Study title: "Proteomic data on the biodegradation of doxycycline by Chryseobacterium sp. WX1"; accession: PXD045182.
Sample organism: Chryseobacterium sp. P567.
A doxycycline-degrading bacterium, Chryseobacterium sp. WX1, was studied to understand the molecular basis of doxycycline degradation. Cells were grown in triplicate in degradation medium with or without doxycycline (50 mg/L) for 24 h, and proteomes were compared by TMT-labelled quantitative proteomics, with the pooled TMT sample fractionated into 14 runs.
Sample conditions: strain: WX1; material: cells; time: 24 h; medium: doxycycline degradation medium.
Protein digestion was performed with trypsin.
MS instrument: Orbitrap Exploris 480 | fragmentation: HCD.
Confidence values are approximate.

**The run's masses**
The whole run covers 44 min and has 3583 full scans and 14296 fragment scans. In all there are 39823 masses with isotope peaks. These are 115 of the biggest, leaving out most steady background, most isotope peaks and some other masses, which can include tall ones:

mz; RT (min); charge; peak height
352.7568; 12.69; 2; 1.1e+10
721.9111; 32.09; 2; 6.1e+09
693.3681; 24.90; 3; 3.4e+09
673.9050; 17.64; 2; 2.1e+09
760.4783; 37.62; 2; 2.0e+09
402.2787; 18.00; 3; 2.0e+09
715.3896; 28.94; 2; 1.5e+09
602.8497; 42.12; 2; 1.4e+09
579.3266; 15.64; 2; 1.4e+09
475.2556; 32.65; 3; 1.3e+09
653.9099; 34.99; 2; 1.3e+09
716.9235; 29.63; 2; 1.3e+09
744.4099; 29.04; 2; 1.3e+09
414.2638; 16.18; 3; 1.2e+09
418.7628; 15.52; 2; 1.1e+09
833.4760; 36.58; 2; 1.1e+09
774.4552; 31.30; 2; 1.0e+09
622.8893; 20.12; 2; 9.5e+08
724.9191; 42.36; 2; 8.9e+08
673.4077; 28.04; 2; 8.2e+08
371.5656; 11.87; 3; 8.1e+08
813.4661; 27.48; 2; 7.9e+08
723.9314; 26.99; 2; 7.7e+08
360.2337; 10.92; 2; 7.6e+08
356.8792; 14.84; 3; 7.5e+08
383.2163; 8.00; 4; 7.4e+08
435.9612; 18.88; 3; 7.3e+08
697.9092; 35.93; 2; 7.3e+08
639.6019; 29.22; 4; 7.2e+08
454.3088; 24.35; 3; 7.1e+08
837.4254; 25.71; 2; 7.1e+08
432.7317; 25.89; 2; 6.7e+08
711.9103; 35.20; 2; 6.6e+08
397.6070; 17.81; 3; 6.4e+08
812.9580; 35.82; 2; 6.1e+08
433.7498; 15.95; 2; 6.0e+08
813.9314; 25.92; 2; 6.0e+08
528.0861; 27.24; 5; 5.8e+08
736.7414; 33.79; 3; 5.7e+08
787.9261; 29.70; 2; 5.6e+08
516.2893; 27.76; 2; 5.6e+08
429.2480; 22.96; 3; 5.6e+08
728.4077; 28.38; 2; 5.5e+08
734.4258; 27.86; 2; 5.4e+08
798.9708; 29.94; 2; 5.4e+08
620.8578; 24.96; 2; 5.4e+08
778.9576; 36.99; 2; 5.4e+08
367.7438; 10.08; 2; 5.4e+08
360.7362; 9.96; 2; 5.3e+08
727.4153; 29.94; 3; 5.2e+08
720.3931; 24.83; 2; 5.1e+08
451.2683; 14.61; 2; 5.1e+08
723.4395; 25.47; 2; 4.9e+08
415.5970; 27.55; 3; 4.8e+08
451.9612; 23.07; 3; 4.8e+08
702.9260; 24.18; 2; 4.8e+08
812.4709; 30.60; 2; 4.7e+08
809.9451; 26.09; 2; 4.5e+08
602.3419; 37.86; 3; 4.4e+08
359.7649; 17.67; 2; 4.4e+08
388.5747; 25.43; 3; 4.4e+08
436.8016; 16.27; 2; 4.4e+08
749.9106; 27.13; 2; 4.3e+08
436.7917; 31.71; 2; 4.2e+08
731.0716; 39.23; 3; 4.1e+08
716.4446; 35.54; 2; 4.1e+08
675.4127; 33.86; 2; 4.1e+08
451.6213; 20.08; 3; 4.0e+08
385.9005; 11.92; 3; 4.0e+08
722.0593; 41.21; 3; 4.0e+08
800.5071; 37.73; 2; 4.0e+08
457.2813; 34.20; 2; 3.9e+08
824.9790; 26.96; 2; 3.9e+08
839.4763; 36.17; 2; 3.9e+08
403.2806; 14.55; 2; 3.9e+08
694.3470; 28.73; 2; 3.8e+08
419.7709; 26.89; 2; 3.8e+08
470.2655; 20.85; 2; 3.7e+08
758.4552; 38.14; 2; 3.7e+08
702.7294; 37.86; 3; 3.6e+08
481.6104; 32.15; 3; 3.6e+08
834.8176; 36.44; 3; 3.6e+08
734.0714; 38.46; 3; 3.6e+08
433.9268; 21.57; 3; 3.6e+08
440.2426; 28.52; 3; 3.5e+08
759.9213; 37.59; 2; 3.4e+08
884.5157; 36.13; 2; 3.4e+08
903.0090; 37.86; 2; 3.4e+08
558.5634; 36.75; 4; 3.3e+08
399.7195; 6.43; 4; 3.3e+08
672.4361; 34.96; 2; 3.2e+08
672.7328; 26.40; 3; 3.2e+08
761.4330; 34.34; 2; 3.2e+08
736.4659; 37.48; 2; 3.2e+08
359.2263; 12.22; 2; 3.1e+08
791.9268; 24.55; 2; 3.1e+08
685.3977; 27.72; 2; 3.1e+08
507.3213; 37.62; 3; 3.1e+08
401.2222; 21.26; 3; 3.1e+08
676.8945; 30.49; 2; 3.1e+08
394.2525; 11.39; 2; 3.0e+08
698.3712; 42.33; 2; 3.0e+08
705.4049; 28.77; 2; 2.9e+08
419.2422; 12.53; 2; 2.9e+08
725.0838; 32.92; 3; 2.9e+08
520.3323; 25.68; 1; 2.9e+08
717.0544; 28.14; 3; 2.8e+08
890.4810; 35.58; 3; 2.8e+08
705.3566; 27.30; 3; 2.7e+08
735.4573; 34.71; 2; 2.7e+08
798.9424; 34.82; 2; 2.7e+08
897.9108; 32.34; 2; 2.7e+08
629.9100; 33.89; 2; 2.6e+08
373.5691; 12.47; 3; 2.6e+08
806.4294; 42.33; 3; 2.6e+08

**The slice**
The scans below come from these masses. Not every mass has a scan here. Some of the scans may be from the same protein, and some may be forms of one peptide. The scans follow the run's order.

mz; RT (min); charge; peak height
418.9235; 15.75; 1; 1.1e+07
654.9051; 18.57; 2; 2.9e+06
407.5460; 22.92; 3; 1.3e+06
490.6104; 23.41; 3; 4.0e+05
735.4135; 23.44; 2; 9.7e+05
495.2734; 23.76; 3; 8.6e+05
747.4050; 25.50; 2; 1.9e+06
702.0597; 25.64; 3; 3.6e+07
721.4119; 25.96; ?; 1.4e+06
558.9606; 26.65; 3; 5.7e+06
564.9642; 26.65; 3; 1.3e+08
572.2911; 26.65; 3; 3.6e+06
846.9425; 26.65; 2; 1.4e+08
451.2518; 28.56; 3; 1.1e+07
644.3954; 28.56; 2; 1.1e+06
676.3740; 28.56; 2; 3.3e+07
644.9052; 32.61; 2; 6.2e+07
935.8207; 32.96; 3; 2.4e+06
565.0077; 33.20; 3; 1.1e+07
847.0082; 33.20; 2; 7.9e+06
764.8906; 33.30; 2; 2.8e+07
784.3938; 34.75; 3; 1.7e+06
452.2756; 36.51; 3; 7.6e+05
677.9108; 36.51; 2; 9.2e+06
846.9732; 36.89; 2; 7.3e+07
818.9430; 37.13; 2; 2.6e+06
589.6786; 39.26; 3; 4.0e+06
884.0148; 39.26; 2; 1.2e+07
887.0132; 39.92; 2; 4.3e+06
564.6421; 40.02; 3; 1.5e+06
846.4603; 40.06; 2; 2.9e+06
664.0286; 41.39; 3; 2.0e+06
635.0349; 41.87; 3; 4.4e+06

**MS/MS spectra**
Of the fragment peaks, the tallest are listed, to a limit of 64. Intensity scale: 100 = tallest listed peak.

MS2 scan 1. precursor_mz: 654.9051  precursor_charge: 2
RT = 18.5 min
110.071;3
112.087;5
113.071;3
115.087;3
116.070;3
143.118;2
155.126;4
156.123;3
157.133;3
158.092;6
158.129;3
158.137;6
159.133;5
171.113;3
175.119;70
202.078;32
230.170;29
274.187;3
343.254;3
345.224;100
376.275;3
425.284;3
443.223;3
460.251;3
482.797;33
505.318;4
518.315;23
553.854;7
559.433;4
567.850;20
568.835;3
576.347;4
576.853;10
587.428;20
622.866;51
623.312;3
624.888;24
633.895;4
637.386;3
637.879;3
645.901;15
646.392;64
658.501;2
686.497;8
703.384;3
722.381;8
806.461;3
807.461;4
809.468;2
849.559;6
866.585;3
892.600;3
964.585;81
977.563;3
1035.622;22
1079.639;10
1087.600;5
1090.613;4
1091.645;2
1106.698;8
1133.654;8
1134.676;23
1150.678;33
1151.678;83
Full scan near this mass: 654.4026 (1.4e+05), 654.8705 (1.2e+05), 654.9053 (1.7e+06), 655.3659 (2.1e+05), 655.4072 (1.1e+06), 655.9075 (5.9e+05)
Sequence: (+229.16)-K(+229.16)VYDAVR [0.99]
Source protein: ATP synthase gamma chain (atpG, A0A411DIA2, Chryseobacterium indologenes)
Fragment annotation: 175.119 y1, 274.187 y2, 345.224 y3, 460.251 y4, 623.312 y5, 722.381 y6, 587.428 b1, 686.497 b2, 849.559 b3, 964.585 b4, 482.797 b4 2+, 1035.622 b5, 518.315 b5 2+, 567.850 b6 2+, 158.092 y1-NH3, 443.223 y4-NH3, 559.433 a1, 658.501 a2, 645.901 parent-H2O 2+, 646.392 parent-NH3 2+, 143.118 internal AV-CO, 171.113 internal AV, 112.087 immonium R-NH3, 230.170 cleaved tag

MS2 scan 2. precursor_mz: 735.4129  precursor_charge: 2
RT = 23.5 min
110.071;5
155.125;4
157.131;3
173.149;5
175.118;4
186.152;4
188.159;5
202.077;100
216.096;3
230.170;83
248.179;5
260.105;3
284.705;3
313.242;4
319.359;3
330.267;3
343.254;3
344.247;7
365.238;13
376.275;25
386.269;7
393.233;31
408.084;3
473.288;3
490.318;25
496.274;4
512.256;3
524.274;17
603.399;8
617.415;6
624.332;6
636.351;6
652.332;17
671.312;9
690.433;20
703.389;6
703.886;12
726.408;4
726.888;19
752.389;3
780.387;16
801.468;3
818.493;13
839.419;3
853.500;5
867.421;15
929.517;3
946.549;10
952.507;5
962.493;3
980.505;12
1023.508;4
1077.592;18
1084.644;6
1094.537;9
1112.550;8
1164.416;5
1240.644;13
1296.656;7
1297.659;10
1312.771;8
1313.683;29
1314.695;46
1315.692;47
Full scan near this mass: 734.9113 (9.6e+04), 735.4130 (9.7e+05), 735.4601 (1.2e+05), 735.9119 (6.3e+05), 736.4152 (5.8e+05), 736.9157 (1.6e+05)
Sequence: (+229.16)-YMQQSINK(+229.16) [0.99]
Source protein: TonB-dependent receptor (EU348_08880, A0A411DLW0, Chryseobacterium indologenes)
Fragment annotation: 376.275 y1, 490.318 y2, 603.399 y3, 690.433 y4, 818.493 y5, 946.549 y6, 1077.592 y7, 393.233 b1, 524.274 b2, 652.332 b3, 780.387 b4, 867.421 b5, 980.505 b6, 473.288 y2-NH3, 801.468 y5-NH3, 929.517 y6-NH3, 962.493 b6-H2O, 365.238 a1, 496.274 a2, 624.332 a3, 952.507 a6, 726.408 parent-H2O 2+, 230.170 cleaved tag

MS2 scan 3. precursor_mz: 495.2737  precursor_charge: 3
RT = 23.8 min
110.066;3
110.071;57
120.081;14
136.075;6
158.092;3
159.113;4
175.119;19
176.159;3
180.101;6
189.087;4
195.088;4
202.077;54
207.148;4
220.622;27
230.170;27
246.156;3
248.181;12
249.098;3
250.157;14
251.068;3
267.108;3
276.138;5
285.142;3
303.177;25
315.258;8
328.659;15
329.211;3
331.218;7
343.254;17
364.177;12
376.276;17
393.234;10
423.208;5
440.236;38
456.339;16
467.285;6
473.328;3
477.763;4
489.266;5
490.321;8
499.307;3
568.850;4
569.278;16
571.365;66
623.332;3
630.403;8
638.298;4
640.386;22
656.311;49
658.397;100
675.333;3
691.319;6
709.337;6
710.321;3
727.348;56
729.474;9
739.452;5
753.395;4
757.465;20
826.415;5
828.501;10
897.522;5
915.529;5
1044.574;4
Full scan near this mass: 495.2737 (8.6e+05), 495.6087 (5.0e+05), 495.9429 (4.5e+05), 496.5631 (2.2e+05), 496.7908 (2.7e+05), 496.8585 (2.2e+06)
Sequence: (+229.16)-ILDSVASEHGAR [0.99]
Source protein: ATP synthase gamma chain (atpG, A0A411DIA2, Chryseobacterium indologenes)
Fragment annotation: 175.119 y1, 246.156 y2, 303.177 y3, 440.236 y4, 220.622 y4 2+, 569.278 y5, 285.142 y5 2+, 656.311 y6, 328.659 y6 2+, 727.348 y7, 364.177 y7 2+, 826.415 y8, 343.254 b1, 456.339 b2, 571.365 b3, 658.397 b4, 757.465 b5, 828.501 b6, 915.529 b7, 1044.574 b8, 158.092 y1-NH3, 423.208 y4-NH3, 276.138 y5-H2O 2+, 638.298 y6-H2O, 709.337 y7-H2O, 710.321 y7-NH3, 640.386 b4-H2O, 739.452 b5-H2O, 897.522 b7-H2O, 315.258 a1, 630.403 a4, 729.474 a5, 489.266 parent-H2O 3+, 195.088 internal HG, 249.098 internal EH-H2O, 267.108 internal EH, 110.071 immonium H, 230.170 cleaved tag

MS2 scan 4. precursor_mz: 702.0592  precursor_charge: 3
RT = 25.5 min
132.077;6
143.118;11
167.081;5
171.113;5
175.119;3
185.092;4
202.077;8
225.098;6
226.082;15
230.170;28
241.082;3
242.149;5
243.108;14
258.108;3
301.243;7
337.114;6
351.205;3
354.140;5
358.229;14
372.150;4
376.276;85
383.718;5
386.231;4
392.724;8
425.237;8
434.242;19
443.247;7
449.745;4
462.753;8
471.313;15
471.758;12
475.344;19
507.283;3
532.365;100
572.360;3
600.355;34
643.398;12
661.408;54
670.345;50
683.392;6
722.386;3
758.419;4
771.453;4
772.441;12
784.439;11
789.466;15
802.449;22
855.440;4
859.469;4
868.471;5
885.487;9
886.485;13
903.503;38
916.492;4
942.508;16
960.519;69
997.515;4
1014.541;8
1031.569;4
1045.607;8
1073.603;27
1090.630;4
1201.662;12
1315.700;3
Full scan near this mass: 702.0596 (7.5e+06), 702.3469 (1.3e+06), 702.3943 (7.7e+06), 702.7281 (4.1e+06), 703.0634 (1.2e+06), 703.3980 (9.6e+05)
Sequence: (+229.16)-QLETTTGLQNQEGVK(+229.16) [0.99]
Source protein: TonB family protein (EU348_01930, A0A411DI79, Chryseobacterium indologenes)
Fragment annotation: 376.276 y1, 475.344 y2, 532.365 y3, 661.408 y4, 789.466 y5, 1031.569 y7, 358.229 b1, 471.313 b2, 600.355 b3, 802.449 b5, 903.503 b6, 960.519 b7, 1073.603 b8, 1201.662 b9, 1315.700 b10, 643.398 y4-H2O, 771.453 y5-H2O, 772.441 y5-NH3, 386.231 y5-H2O 2+, 1014.541 y7-NH3, 507.283 y7-H2O 2+, 683.392 b4-H2O, 784.439 b5-H2O, 885.487 b6-H2O, 942.508 b7-H2O, 572.360 a3, 1045.607 a8, 143.118 internal GL-CO, 171.113 internal GL, 242.149 internal LQ, 243.108 internal QN, 258.108 internal QE, 354.140 internal NQE-H2O, 372.150 internal NQE, 230.170 cleaved tag

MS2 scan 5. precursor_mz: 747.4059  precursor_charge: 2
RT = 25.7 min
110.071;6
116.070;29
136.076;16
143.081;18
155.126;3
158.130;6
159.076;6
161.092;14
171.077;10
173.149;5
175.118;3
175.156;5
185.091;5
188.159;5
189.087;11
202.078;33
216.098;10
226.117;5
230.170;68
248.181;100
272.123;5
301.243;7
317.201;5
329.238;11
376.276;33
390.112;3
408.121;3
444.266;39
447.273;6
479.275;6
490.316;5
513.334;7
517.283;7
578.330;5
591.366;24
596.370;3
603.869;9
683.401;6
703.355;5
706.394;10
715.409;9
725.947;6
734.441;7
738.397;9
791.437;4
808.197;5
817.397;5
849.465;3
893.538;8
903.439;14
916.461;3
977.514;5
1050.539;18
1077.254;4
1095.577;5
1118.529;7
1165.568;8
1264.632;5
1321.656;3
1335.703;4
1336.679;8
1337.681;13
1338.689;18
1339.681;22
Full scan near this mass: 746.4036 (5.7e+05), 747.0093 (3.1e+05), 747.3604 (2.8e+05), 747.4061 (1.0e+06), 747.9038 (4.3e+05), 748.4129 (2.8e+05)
Sequence: (+229.16)-SAEWNVSDK(+229.16) [0.70]
Source protein: TonB-dependent receptor (EU348_08880, A0A411DLW0, Chryseobacterium indologenes), if the peptide is right
Fragment annotation: 376.276 y1, 578.330 y3, 791.437 y5, 977.514 y6, 317.201 b1, 517.283 b3, 703.355 b4, 817.397 b5, 916.461 b6, 1118.529 b8, 738.397 parent-H2O 2+, 230.170 cleaved tag

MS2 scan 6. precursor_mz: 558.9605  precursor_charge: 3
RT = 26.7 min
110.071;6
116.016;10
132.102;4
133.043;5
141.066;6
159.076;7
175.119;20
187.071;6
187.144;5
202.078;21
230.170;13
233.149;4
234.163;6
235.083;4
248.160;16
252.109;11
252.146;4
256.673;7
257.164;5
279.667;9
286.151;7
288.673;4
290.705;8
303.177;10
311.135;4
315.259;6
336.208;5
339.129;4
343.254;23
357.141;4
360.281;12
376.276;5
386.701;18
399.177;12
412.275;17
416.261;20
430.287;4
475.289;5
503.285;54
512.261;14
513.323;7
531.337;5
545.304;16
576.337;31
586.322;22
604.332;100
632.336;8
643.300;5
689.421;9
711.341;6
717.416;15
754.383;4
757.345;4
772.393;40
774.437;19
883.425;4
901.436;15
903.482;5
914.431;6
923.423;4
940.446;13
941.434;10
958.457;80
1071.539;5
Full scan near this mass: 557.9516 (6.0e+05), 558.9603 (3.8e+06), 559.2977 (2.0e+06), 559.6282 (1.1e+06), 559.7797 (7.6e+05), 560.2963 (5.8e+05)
Sequence: (+229.16)-LC(+57.02)TIGEGT(-18.01)SEIQR [0.85]
Source protein: Cyclohexane-1-carbonyl-CoA dehydrogenase (AOB46_12260, A0A0N0ZWH3, Chryseobacterium indologenes)
Fragment annotation: 175.119 y1, 303.177 y2, 416.261 y3, 545.304 y4, 632.336 y5, 772.393 y7, 386.701 y7 2+, 901.436 y8, 958.457 y9, 1071.539 y10, 343.254 b1, 503.285 b2, 604.332 b3, 717.416 b4, 774.437 b5, 903.482 b6, 286.151 y2-NH3, 754.383 y7-H2O, 883.425 y8-H2O, 940.446 y9-H2O, 941.434 y9-NH3, 586.322 b3-H2O, 315.259 a1, 475.289 a2, 576.337 a3, 689.421 a4, 141.066 internal GT(-18.01), 159.076 internal GE-CO, 187.071 internal GE, 357.141 internal EGT(-18.01)S, 133.043 immonium C(cam), 230.170 cleaved tag

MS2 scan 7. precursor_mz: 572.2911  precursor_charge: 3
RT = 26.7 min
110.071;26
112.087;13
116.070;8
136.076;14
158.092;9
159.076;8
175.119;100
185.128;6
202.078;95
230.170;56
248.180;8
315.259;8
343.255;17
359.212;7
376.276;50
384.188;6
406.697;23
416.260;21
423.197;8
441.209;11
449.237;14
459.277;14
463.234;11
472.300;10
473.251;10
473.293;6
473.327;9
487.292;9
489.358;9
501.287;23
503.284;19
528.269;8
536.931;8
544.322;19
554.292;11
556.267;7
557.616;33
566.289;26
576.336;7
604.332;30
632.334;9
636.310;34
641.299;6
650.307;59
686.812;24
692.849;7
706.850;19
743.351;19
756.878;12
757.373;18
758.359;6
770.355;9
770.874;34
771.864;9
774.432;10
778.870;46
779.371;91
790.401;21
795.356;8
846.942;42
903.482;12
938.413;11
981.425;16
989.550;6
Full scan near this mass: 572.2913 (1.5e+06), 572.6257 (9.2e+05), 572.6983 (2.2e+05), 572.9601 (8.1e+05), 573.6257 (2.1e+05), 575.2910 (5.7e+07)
Compared with scan 6, the neutral mass is about 39.99 Da heavier. The peaks in common include that scan's b1, b2, b3, b5, y1, y3 and y5.
Sequence: (+229.16)-LC(+57.02)TIGEGTSEIQR plus a sodium ion in place of a proton (+21.982 Da), site not determined [0.90]
Source protein: Cyclohexane-1-carbonyl-CoA dehydrogenase (AOB46_12260, A0A0N0ZWH3, Chryseobacterium indologenes)
Fragment annotation: 175.119 y1, 416.260 y3, 632.334 y5, 790.401 y7, 556.267 y10 2+, 686.812 y12 2+, 343.255 b1, 503.284 b2, 604.332 b3, 774.432 b5, 158.092 y1-NH3, 528.269 y4-NH3, 981.425 y9-NH3, 315.259 a1, 576.336 a3, 566.289 parent-H2O 3+, 112.087 immonium R-NH3, 230.170 cleaved tag

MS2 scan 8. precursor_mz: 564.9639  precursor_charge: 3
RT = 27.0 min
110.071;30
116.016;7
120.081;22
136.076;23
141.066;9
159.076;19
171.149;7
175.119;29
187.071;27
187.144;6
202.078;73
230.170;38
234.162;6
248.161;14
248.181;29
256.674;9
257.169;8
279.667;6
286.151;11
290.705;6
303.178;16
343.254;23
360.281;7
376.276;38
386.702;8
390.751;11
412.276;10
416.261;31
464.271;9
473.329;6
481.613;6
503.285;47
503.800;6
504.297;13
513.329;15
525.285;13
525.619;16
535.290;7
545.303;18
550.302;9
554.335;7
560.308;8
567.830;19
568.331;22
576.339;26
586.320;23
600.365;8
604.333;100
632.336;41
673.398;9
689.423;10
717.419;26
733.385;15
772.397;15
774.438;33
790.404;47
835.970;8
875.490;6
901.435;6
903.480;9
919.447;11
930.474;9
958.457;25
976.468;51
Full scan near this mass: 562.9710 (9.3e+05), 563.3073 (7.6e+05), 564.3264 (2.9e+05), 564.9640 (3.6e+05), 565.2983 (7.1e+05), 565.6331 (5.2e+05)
Compared with scan 6, the neutral mass is about 18.01 Da heavier. The peaks in common include that scan's b4, b5, b6, y1, y2, y3, y4 and y5. Shifted by that mass: that scan's y7 to 790.404, y8 to 919.447, y9 to 976.468.
Sequence: (+229.16)-LC(+57.02)TIGEGTSEIQR [0.99]
Source protein: Cyclohexane-1-carbonyl-CoA dehydrogenase (AOB46_12260, A0A0N0ZWH3, Chryseobacterium indologenes)
Fragment annotation: 175.119 y1, 303.178 y2, 416.261 y3, 545.303 y4, 632.336 y5, 733.385 y6, 790.404 y7, 919.447 y8, 976.468 y9, 343.254 b1, 503.285 b2, 604.333 b3, 717.419 b4, 774.438 b5, 903.480 b6, 286.151 y2-NH3, 772.397 y7-H2O, 386.702 y7-H2O 2+, 901.435 y8-H2O, 958.457 y9-H2O, 586.320 b3-H2O, 576.339 a3, 689.423 a4, 875.490 a6, 141.066 internal GT-H2O, 159.076 internal GT, 187.071 internal GE, 230.170 cleaved tag

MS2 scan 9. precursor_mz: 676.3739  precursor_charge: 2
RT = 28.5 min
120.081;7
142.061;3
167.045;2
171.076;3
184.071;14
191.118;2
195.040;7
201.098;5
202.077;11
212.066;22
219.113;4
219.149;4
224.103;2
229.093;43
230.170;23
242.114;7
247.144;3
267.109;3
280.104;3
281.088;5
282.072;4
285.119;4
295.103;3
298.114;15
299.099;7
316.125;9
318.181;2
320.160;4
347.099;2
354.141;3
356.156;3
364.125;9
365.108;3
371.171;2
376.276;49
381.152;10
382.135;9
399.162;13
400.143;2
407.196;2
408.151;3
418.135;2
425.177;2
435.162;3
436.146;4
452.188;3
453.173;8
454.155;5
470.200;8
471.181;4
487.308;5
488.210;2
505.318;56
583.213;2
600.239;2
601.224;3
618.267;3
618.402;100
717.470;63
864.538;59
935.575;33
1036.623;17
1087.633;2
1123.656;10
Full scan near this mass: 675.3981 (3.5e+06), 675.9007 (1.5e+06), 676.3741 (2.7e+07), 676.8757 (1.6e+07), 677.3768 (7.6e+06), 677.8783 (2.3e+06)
Sequence: NNSTAFVLEK(+229.16) [0.99]
Source protein: Cyclohexane-1-carbonyl-CoA dehydrogenase (AOB46_12260, A0A0N0ZWH3, Chryseobacterium indologenes)
Fragment annotation: 376.276 y1, 505.318 y2, 618.402 y3, 717.470 y4, 864.538 y5, 935.575 y6, 1036.623 y7, 1123.656 y8, 229.093 b2, 316.125 b3, 488.210 b5, 487.308 y2-H2O, 212.066 b2-NH3, 298.114 b3-H2O, 299.099 b3-NH3, 399.162 b4-H2O, 400.143 b4-NH3, 470.200 b5-H2O, 471.181 b5-NH3, 201.098 a2, 191.118 internal AF-CO, 219.113 internal AF, 219.149 internal FV-CO, 247.144 internal FV, 318.181 internal AFV, 320.160 internal TAF, 120.081 immonium F, 230.170 cleaved tag

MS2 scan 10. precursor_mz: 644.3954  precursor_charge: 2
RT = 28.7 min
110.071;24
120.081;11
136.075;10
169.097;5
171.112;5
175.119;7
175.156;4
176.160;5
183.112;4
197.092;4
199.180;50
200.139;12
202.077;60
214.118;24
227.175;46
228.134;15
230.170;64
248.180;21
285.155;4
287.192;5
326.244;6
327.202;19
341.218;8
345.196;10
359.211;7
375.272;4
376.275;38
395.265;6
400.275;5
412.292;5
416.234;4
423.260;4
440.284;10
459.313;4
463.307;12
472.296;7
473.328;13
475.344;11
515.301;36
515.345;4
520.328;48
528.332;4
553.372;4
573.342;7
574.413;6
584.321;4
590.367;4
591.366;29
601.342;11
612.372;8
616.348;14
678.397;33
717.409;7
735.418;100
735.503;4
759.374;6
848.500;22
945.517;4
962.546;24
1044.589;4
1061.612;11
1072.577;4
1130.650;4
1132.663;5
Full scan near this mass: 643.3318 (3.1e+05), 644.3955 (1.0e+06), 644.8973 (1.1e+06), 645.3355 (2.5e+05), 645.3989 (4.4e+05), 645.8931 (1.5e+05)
Sequence: LIVNLGSAGSK(+229.16) [0.99]
Source protein: Nucleosidase (EG352_03135, A0AAD0YZW8, Chryseobacterium indologenes)
Fragment annotation: 376.275 y1, 463.307 y2, 520.328 y3, 591.366 y4, 678.397 y5, 735.418 y6, 848.500 y7, 962.546 y8, 1061.612 y9, 227.175 b2, 326.244 b3, 440.284 b4, 553.372 b5, 717.409 y6-H2O, 359.211 y6-H2O 2+, 945.517 y8-NH3, 1044.589 y9-NH3, 423.260 b4-NH3, 199.180 a2, 412.292 a4, 171.112 internal LG, 200.139 internal NL-CO, 214.118 internal VN, 228.134 internal NL, 285.155 internal NLG, 327.202 internal IVN, 230.170 cleaved tag

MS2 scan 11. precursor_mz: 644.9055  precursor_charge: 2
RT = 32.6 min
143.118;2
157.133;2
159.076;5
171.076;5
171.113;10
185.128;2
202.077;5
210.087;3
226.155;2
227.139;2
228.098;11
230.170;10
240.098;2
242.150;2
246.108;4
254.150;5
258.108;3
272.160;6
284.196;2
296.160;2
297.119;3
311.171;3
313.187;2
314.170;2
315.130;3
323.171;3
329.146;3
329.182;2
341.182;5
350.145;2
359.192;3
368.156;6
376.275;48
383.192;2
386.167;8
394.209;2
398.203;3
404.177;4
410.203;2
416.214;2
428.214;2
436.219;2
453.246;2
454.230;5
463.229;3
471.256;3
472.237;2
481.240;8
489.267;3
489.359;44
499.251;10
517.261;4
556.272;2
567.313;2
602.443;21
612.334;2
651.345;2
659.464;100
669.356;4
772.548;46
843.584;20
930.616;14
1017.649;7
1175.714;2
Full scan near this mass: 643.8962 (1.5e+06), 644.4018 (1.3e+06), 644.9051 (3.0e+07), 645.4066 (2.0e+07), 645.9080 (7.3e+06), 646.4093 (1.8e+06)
Sequence: IGTSSALGLIK(+229.16) [0.99]
Source protein: Deoxyribose-phosphate aldolase (deoC, A0A411DKG5, Chryseobacterium indologenes)
Fragment annotation: 376.275 y1, 489.359 y2, 602.443 y3, 659.464 y4, 772.548 y5, 843.584 y6, 930.616 y7, 1017.649 y8, 1175.714 y10, 171.113 b2, 272.160 b3, 359.192 b4, 517.261 b6, 254.150 b3-H2O, 341.182 b4-H2O, 428.214 b5-H2O, 499.251 b6-H2O, 612.334 b7-H2O, 669.356 b8-H2O, 143.118 a2, 489.267 a6, 157.133 internal AL-CO, 159.076 internal GT, 185.128 internal AL, 228.098 internal GTS-H2O, 242.150 internal ALG, 246.108 internal GTS, 284.196 internal LGL, 329.182 internal SALG, 230.170 cleaved tag

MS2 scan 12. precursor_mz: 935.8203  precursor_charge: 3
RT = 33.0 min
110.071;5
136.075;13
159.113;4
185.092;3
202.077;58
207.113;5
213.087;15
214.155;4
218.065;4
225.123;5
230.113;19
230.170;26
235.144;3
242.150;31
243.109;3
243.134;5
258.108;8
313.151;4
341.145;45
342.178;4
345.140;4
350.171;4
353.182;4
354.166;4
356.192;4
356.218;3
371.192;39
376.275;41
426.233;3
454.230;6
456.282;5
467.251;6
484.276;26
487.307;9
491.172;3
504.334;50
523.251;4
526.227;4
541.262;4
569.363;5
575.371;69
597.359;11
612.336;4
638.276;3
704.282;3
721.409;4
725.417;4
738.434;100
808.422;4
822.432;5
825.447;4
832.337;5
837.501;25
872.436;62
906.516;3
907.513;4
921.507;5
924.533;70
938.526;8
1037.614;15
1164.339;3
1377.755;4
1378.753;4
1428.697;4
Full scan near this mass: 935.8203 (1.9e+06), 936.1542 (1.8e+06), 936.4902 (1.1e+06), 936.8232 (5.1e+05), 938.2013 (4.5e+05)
Sequence: LQELIQNVNSSSDPDQISVYAQK(+229.16) [0.99]
Source protein: ATP synthase gamma chain (atpG, A0A411DIA2, Chryseobacterium indologenes)
Fragment annotation: 376.275 y1, 504.334 y2, 575.371 y3, 738.434 y4, 837.501 y5, 924.533 y6, 1037.614 y7, 1377.755 y10, 242.150 b2, 371.192 b3, 484.276 b4, 597.359 b5, 725.417 b6, 938.526 b8, 1428.697 b13, 487.307 y2-NH3, 721.409 y4-NH3, 906.516 y6-H2O, 907.513 y6-NH3, 225.123 b2-NH3, 353.182 b3-H2O, 354.166 b3-NH3, 467.251 b4-NH3, 822.432 b7-NH3, 921.507 b8-NH3, 214.155 a2, 456.282 a4, 569.363 a5, 185.092 internal DP-CO, 213.087 internal DP, 230.113 internal QE-CO, 243.109 internal QN, 243.134 internal EL, 258.108 internal QE, 341.145 internal PDQ, 342.178 internal QNV, 350.171 internal SVY, 356.192 internal IQN, 356.218 internal ELI, 454.230 internal PDQI, 541.262 internal PDQIS, 136.075 immonium Y, 230.170 cleaved tag, 1378.753 y10 M+1

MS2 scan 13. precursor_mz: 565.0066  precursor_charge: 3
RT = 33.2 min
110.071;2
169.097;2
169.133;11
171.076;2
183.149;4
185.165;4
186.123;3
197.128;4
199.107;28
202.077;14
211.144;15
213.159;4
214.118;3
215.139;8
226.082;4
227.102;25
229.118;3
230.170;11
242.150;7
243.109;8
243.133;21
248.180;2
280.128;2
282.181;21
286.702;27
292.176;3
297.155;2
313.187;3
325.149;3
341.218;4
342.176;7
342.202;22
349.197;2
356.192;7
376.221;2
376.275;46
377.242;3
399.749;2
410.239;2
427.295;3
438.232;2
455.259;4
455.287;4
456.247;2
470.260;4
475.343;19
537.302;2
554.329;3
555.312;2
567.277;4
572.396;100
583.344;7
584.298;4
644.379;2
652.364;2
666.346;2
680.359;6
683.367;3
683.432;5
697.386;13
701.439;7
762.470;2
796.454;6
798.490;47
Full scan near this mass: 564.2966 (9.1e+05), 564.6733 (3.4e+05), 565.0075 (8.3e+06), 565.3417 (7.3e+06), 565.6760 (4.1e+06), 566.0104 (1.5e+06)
Sequence: IEVIQNVVPEPVK(+229.16) [0.99]
Source protein: TonB family protein (EU348_01930, A0A411DI79, Chryseobacterium indologenes)
Fragment annotation: 376.275 y1, 475.343 y2, 572.396 y3, 286.702 y3 2+, 701.439 y4, 798.490 y5, 399.749 y5 2+, 243.133 b2, 342.202 b3, 455.287 b4, 583.344 b5, 697.386 b6, 796.454 b7, 683.432 y4-H2O, 680.359 b6-NH3, 215.139 a2, 169.133 internal VP-CO, 185.165 internal VI-CO, 186.123 internal NV-CO, 197.128 internal VP, 199.107 internal PE-CO, 213.159 internal VI, 214.118 internal NV, 227.102 internal PE, 229.118 internal EV, 242.150 internal IQ, 243.109 internal QN, 313.187 internal NVV, 341.218 internal VIQ, 342.176 internal QNV, 356.192 internal IQN, 410.239 internal NVVP, 455.259 internal VIQN, 470.260 internal EVIQ, 230.170 cleaved tag

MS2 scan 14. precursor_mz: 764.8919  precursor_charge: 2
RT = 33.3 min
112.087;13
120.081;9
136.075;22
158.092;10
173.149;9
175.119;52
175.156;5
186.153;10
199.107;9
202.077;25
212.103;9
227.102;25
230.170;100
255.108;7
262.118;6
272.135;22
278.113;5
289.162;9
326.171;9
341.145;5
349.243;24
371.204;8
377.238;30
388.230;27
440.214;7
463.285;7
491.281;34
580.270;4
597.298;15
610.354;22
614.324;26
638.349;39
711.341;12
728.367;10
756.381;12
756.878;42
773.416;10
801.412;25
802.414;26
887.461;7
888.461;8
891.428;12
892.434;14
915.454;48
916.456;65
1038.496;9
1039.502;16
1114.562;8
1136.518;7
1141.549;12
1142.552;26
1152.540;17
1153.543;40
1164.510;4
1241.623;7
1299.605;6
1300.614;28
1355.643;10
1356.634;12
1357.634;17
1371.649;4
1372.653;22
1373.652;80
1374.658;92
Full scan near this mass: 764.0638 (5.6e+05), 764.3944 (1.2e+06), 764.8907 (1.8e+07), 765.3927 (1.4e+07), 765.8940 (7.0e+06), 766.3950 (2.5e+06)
Sequence: (+229.16)-FNFYNPEVNR [0.99]
Source protein: TonB-dependent receptor (EU348_08880, A0A411DLW0, Chryseobacterium indologenes)
Fragment annotation: 175.119 y1, 289.162 y2, 388.230 y3, 614.324 y5, 728.367 y6, 891.428 y7, 1038.496 y8, 1152.540 y9, 377.238 b1, 491.281 b2, 638.349 b3, 801.412 b4, 915.454 b5, 1141.549 b7, 158.092 y1-NH3, 272.135 y2-NH3, 371.204 y3-NH3, 597.298 y5-NH3, 711.341 y6-NH3, 349.243 a1, 463.285 a2, 610.354 a3, 773.416 a4, 887.461 a5, 756.381 parent-NH3 2+, 326.171 internal PEV, 341.145 internal NPE, 440.214 internal NPEV, 112.087 immonium R-NH3, 120.081 immonium F, 136.075 immonium Y, 230.170 cleaved tag, 802.414 b4 M+1, 892.434 y7 M+1

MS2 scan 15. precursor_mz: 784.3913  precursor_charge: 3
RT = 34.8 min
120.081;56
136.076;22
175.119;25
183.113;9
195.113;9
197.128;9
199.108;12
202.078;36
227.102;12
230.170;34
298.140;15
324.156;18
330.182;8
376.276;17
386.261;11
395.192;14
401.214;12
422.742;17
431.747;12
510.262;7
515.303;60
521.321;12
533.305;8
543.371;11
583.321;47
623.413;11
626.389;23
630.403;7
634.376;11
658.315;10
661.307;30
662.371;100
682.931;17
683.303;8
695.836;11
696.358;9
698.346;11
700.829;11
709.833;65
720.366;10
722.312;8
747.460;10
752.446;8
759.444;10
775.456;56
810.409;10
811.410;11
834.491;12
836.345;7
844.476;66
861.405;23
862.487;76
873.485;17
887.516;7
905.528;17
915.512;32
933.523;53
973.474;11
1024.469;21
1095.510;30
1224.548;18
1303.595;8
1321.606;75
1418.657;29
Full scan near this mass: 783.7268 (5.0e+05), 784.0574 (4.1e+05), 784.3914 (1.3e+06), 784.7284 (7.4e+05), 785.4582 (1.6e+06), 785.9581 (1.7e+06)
Sequence: (+229.16)-LSLSENFN(+0.98)NQYNYSLSAR as its M+1 isotope [0.40]; (+229.16)-LSLSENFNN(+0.98)QYNYSLSAR as its M+1 isotope [0.30]; (+229.16)-LSLSENFNNQ(+0.98)YNYSLSAR as its M+1 isotope [0.05]
Source protein: TonB-dependent receptor (EU348_08880, A0A411DLW0, Chryseobacterium indologenes), if the peptide is right
Fragment annotation for the leading candidate: 175.119 y1, 533.305 y5, 810.409 y7, 973.474 y8, 543.371 b3, 630.403 b4, 759.444 b5, 873.485 b6, 120.081 immonium F, 136.076 immonium Y, 230.170 cleaved tag, 811.410 y7 M+1

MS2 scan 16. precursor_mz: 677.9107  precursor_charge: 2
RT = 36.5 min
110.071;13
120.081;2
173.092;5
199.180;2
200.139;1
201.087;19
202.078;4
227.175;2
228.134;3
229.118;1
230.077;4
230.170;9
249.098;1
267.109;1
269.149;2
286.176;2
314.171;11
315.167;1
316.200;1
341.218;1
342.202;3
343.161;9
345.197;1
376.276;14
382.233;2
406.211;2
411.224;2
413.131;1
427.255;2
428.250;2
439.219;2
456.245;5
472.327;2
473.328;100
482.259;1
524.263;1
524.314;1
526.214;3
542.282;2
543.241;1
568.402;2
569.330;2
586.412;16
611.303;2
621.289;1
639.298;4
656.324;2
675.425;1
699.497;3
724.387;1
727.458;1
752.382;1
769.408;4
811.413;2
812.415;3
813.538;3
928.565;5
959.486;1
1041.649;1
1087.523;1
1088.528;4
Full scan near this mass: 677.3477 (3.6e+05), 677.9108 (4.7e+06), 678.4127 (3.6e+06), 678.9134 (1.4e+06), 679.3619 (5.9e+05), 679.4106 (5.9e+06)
Sequence: AEILDNLIPK(+229.16) [0.99]
Source protein: ATP synthase gamma chain (atpG, A0A411DIA2, Chryseobacterium indologenes)
Fragment annotation: 376.276 y1, 473.328 y2, 586.412 y3, 699.497 y4, 813.538 y5, 928.565 y6, 1041.649 y7, 201.087 b2, 314.171 b3, 427.255 b4, 542.282 b5, 656.324 b6, 769.408 b7, 568.402 y3-H2O, 639.298 b6-NH3, 752.382 b7-NH3, 173.092 a2, 286.176 a3, 199.180 internal IL-CO, 200.139 internal NL-CO, 227.175 internal IL, 228.134 internal NL, 229.118 internal LD, 230.077 internal DN, 341.218 internal NLI, 342.202 internal ILD, 343.161 internal LDN, 456.245 internal ILDN, 230.170 cleaved tag

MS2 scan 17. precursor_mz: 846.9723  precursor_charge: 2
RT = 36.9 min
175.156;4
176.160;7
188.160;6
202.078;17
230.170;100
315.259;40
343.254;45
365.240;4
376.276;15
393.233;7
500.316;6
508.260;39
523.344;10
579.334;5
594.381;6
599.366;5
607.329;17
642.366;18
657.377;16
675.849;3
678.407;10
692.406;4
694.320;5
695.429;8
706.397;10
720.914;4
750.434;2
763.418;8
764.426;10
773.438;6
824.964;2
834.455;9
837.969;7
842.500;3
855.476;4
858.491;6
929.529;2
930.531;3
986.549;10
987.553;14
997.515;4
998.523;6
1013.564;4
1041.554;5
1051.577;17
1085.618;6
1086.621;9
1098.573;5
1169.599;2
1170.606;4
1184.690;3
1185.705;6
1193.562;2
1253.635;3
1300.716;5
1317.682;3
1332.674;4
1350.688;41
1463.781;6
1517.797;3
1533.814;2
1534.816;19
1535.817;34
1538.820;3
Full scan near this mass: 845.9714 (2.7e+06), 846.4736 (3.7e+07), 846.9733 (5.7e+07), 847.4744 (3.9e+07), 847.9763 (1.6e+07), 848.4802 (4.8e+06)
Sequence: (+229.16)-YDVVGAYTAFK(+229.16) as its M+1 isotope [0.99]
Source protein: Peptidase (EU348_12010, A0A411DNG6, Chryseobacterium indologenes)
Fragment annotation: 376.276 y1, 523.344 y2, 594.381 y3, 695.429 y4, 858.491 y5, 929.529 y6, 986.549 y7, 1085.618 y8, 1184.690 y9, 393.233 b1, 508.260 b2, 607.329 b3, 706.397 b4, 763.418 b5, 834.455 b6, 997.515 b7, 1098.573 b8, 1169.599 b9, 678.407 y4-NH3, 365.240 a1, 579.334 a3, 230.170 cleaved tag, 764.426 b5 M+1, 930.531 y6 M+1, 987.553 y7 M+1, 998.523 b7 M+1, 1086.621 y8 M+1, 1170.606 b9 M+1

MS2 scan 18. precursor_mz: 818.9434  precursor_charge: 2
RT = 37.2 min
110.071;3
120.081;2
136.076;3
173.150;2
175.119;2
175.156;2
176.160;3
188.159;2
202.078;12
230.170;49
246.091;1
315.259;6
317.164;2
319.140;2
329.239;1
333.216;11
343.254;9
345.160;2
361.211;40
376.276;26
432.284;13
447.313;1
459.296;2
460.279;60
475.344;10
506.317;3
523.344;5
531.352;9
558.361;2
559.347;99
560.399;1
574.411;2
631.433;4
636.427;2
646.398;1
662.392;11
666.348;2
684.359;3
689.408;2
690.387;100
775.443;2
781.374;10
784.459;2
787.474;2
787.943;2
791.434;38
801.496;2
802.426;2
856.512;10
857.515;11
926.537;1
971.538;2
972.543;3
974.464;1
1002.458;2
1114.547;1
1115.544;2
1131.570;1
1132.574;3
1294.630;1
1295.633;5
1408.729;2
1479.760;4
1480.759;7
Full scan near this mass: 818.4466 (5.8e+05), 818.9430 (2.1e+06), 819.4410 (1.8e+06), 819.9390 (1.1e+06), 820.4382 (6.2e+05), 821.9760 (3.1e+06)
Sequence: (+229.16)-IYC(+57.02)N(+0.98)GYLFK(+229.16) [0.90]
Source protein: Ribonuclease Z (rnz, A0A411DLG1, Chryseobacterium indologenes)
Fragment annotation: 376.276 y1, 523.344 y2, 636.427 y3, 856.512 y5, 971.538 y6, 1131.570 y7, 1294.630 y8, 343.254 b1, 506.317 b2, 666.348 b3, 781.374 b4, 1114.547 b7, 315.259 a1, 120.081 immonium F, 136.076 immonium Y, 230.170 cleaved tag, 857.515 y5 M+1, 972.543 y6 M+1

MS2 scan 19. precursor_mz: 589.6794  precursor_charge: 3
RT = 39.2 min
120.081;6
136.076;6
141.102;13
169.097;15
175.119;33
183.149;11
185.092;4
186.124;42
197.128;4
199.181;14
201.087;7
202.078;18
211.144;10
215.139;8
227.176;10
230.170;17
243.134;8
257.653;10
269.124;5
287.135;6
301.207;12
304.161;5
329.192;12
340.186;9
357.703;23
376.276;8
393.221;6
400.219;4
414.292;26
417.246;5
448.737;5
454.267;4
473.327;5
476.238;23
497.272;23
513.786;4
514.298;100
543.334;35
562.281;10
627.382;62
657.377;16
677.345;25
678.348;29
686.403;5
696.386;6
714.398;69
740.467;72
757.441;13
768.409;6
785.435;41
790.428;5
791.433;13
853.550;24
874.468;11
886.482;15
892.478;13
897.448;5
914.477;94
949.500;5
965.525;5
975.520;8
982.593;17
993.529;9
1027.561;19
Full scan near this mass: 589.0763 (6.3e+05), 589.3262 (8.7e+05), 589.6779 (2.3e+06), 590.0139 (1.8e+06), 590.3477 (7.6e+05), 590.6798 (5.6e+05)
Sequence: (+229.16)-ALENGAEIIIPLER [0.99]
Source protein: Aldehyde dehydrogenase family protein (EG352_12460, A0AAD0YX26, Chryseobacterium indologenes)
Fragment annotation: 175.119 y1, 304.161 y2, 417.246 y3, 514.298 y4, 257.653 y4 2+, 627.382 y5, 740.467 y6, 853.550 y7, 982.593 y8, 301.207 b1, 414.292 b2, 543.334 b3, 657.377 b4, 714.398 b5, 785.435 b6, 914.477 b7, 1027.561 b8, 287.135 y2-NH3, 400.219 y3-NH3, 497.272 y4-NH3, 696.386 b5-H2O, 768.409 b6-NH3, 897.448 b7-NH3, 686.403 a5, 757.441 a6, 886.482 a7, 183.149 internal IP-CO, 199.181 internal II-CO, 201.087 internal AE, 211.144 internal IP, 215.139 internal LE-CO, 227.176 internal II, 243.134 internal LE, 340.186 internal PLE, 230.170 cleaved tag

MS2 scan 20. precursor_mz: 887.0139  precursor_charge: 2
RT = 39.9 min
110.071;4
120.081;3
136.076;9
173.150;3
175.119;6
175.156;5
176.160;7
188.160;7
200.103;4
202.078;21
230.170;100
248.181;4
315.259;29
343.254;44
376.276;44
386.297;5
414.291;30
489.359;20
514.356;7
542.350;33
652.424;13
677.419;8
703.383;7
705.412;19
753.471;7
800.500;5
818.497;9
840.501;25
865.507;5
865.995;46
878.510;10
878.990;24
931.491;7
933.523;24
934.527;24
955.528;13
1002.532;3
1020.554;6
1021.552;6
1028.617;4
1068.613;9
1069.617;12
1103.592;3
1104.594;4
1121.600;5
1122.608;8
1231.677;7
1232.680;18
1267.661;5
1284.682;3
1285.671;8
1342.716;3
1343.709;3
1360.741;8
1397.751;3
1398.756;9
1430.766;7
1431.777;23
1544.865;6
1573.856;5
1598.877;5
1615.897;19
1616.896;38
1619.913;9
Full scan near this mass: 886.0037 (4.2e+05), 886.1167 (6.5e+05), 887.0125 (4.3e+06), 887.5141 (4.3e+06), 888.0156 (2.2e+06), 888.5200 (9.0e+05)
Sequence: (+229.16)-IAQYLDSTYLK(+229.16) [0.99]
Source protein: Deoxyribose-phosphate aldolase (deoC, A0A411DKG5, Chryseobacterium indologenes)
Fragment annotation: 376.276 y1, 489.359 y2, 652.424 y3, 753.471 y4, 840.501 y5, 955.528 y6, 1068.613 y7, 1231.677 y8, 1430.766 y10, 343.254 b1, 414.291 b2, 542.350 b3, 705.412 b4, 818.497 b5, 933.523 b6, 1020.554 b7, 1121.600 b8, 1397.751 b10, 1342.716 y9-NH3, 1103.592 b8-H2O, 315.259 a1, 386.297 a2, 514.356 a3, 677.419 a4, 200.103 internal AQ, 136.076 immonium Y, 230.170 cleaved tag, 934.527 b6 M+1, 1021.552 b7 M+1, 1069.617 y7 M+1, 1104.594 b8-H2O M+1, 1343.709 y9-NH3 M+1

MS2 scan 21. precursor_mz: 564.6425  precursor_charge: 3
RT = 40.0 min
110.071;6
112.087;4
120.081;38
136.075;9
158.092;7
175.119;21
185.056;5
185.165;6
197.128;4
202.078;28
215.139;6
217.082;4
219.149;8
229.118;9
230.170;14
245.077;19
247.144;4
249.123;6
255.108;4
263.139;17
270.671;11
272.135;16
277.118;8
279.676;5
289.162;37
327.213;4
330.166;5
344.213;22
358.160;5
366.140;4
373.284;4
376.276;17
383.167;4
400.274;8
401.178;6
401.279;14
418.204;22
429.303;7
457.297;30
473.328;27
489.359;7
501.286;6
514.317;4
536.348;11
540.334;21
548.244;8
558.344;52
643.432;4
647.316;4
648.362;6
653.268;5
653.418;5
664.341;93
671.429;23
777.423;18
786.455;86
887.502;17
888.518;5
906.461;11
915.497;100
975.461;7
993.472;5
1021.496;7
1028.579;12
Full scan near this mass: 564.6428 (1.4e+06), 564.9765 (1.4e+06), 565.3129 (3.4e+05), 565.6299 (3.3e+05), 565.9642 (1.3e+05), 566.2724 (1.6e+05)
Sequence: (+229.16)-NLTLDEIVFENR [0.99]
Source protein: TonB family protein (EU348_01930, A0A411DI79, Chryseobacterium indologenes)
Fragment annotation: 175.119 y1, 289.162 y2, 418.204 y3, 664.341 y5, 777.423 y6, 906.461 y7, 1021.496 y8, 344.213 b1, 457.297 b2, 558.344 b3, 671.429 b4, 786.455 b5, 915.497 b6, 1028.579 b7, 158.092 y1-NH3, 272.135 y2-NH3, 401.178 y3-NH3, 548.244 y4-NH3, 647.316 y5-NH3, 540.334 b3-H2O, 653.418 b4-H2O, 429.303 a2, 643.432 a4, 887.502 a6, 197.128 internal LT-H2O, 215.139 internal LT, 217.082 internal DE-CO, 219.149 internal VF-CO, 229.118 internal LD, 245.077 internal DE, 247.144 internal VF, 249.123 internal FE-CO, 277.118 internal FE, 330.166 internal TLD, 358.160 internal LDE, 112.087 immonium R-NH3, 120.081 immonium F, 230.170 cleaved tag

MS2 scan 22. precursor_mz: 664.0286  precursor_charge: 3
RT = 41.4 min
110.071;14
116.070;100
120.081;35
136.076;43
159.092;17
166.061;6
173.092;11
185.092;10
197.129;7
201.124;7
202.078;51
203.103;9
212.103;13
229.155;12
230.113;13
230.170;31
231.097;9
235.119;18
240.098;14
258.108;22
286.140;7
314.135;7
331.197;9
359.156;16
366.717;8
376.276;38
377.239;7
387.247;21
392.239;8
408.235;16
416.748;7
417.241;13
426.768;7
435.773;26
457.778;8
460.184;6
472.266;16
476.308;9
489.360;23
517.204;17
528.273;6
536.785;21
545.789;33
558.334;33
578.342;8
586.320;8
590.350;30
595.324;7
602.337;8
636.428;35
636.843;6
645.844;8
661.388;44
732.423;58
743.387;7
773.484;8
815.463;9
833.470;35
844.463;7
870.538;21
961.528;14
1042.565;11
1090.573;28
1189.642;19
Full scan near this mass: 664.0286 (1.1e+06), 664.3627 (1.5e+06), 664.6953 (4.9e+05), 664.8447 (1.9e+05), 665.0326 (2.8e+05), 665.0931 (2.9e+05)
Sequence: (+229.16)-FVNAATQEVTTEQLLP [0.99]
Source protein: ATP synthase gamma chain (atpG, A0A411DIA2, Chryseobacterium indologenes)
Fragment annotation: 116.070 y1, 229.155 y2, 377.239 b1, 476.308 b2, 590.350 b3, 661.388 b4, 732.423 b5, 833.470 b6, 961.528 b7, 1090.573 b8, 1189.642 b9, 815.463 b6-H2O, 359.156 internal TQE, 120.081 immonium F, 230.170 cleaved tag

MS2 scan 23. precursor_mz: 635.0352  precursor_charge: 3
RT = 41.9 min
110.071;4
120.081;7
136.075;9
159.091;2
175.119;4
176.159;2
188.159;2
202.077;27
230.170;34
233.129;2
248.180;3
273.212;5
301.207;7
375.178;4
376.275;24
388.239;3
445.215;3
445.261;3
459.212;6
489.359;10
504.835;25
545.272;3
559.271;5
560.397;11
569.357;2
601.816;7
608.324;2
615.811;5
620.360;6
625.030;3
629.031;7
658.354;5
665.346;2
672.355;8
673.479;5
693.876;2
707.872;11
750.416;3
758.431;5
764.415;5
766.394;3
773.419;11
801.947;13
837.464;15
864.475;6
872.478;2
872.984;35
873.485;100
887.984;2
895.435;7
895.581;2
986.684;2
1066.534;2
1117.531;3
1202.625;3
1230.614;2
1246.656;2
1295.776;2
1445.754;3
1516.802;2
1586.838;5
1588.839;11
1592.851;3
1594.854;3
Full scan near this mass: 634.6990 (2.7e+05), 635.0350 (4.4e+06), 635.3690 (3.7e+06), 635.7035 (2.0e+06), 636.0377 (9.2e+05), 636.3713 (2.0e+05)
Sequence: no confident match

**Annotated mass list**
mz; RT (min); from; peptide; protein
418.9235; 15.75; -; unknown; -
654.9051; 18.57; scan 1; (+229.16)-K(+229.16)VYDAVR; atpG
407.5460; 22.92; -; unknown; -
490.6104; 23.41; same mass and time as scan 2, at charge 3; (+229.16)-YMQQSINK(+229.16); TonB-dependent receptor (A0A411DLW0)
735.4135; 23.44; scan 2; (+229.16)-YMQQSINK(+229.16); TonB-dependent receptor (A0A411DLW0)
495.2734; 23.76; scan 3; (+229.16)-ILDSVASEHGAR; atpG
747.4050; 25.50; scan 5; (+229.16)-SAEWNVSDK(+229.16) (uncertain); TonB-dependent receptor (A0A411DLW0), if the peptide is right
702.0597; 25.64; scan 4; (+229.16)-QLETTTGLQNQEGVK(+229.16); TonB family protein (A0A411DI79)
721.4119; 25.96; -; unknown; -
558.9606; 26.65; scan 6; (+229.16)-LC(+57.02)TIGEGT(-18.01)SEIQR; Cyclohexane-1-carbonyl-CoA dehydrogenase (A0A0N0ZWH3)
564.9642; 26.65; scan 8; (+229.16)-LC(+57.02)TIGEGTSEIQR; Cyclohexane-1-carbonyl-CoA dehydrogenase (A0A0N0ZWH3)
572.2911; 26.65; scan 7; (+229.16)-LC(+57.02)TIGEGTSEIQR plus a sodium ion in place of a proton (+21.982 Da), site not determined; Cyclohexane-1-carbonyl-CoA dehydrogenase (A0A0N0ZWH3)
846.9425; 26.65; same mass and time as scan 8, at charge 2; (+229.16)-LC(+57.02)TIGEGTSEIQR; Cyclohexane-1-carbonyl-CoA dehydrogenase (A0A0N0ZWH3)
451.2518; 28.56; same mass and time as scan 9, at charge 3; NNSTAFVLEK(+229.16); Cyclohexane-1-carbonyl-CoA dehydrogenase (A0A0N0ZWH3)
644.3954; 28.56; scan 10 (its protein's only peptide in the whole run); LIVNLGSAGSK(+229.16); Nucleosidase (A0AAD0YZW8) (rests on one peptide)
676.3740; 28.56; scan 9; NNSTAFVLEK(+229.16); Cyclohexane-1-carbonyl-CoA dehydrogenase (A0A0N0ZWH3)
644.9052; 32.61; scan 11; IGTSSALGLIK(+229.16); deoC
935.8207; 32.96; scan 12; LQELIQNVNSSSDPDQISVYAQK(+229.16); atpG
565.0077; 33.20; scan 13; IEVIQNVVPEPVK(+229.16); TonB family protein (A0A411DI79)
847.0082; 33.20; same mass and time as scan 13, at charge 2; IEVIQNVVPEPVK(+229.16); TonB family protein (A0A411DI79)
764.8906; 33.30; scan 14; (+229.16)-FNFYNPEVNR; TonB-dependent receptor (A0A411DLW0)
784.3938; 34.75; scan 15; (+229.16)-LSLSENFN(+0.98)NQYNYSLSAR as its M+1 isotope (only a guess); TonB-dependent receptor (A0A411DLW0), if the peptide is right
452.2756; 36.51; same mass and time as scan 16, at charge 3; AEILDNLIPK(+229.16); atpG
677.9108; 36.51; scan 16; AEILDNLIPK(+229.16); atpG
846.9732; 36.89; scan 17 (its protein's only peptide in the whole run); (+229.16)-YDVVGAYTAFK(+229.16) as its M+1 isotope; Peptidase (A0A411DNG6) (rests on one peptide)
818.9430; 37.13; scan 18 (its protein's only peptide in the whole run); (+229.16)-IYC(+57.02)N(+0.98)GYLFK(+229.16); rnz (rests on one peptide)
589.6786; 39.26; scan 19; (+229.16)-ALENGAEIIIPLER; Aldehyde dehydrogenase family protein (A0AAD0YX26)
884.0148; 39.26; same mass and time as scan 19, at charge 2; (+229.16)-ALENGAEIIIPLER; Aldehyde dehydrogenase family protein (A0AAD0YX26)
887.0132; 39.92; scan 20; (+229.16)-IAQYLDSTYLK(+229.16); deoC
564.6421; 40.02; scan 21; (+229.16)-NLTLDEIVFENR; TonB family protein (A0A411DI79)
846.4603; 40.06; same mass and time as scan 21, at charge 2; (+229.16)-NLTLDEIVFENR; TonB family protein (A0A411DI79)
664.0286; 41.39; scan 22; (+229.16)-FVNAATQEVTTEQLLP; atpG
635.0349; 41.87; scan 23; unknown; -

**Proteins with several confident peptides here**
- Scans 1, 3, 12, 16 and 22: 5 peptides of ATP synthase gamma chain (atpG, A0A411DIA2, Chryseobacterium indologenes). These scans cover residues 49-71, 120-126, 173-188, 210-219 and 229-240 of its 287 residues.
- Scans 2 and 14: 2 peptides of TonB-dependent receptor (EU348_08880, A0A411DLW0, Chryseobacterium indologenes). These scans cover residues 39-46 and 269-278 of its 701 residues. Scans 5 and 15 may belong here too.
- Scans 4, 13 and 21: 3 peptides of TonB family protein (EU348_01930, A0A411DI79, Chryseobacterium indologenes). These scans cover residues 10-21, 108-120 and 134-148 of its 280 residues.
- Scans 6, 7, 8 and 9: 2 peptides of Cyclohexane-1-carbonyl-CoA dehydrogenase (AOB46_12260, A0A0N0ZWH3, Chryseobacterium indologenes). These scans cover residues 179-188 and 358-370 of its 379 residues.
- Scans 11 and 20: 2 peptides of Deoxyribose-phosphate aldolase (deoC, A0A411DKG5, Chryseobacterium indologenes). These scans cover residues 3-13 and 229-239 of its 247 residues.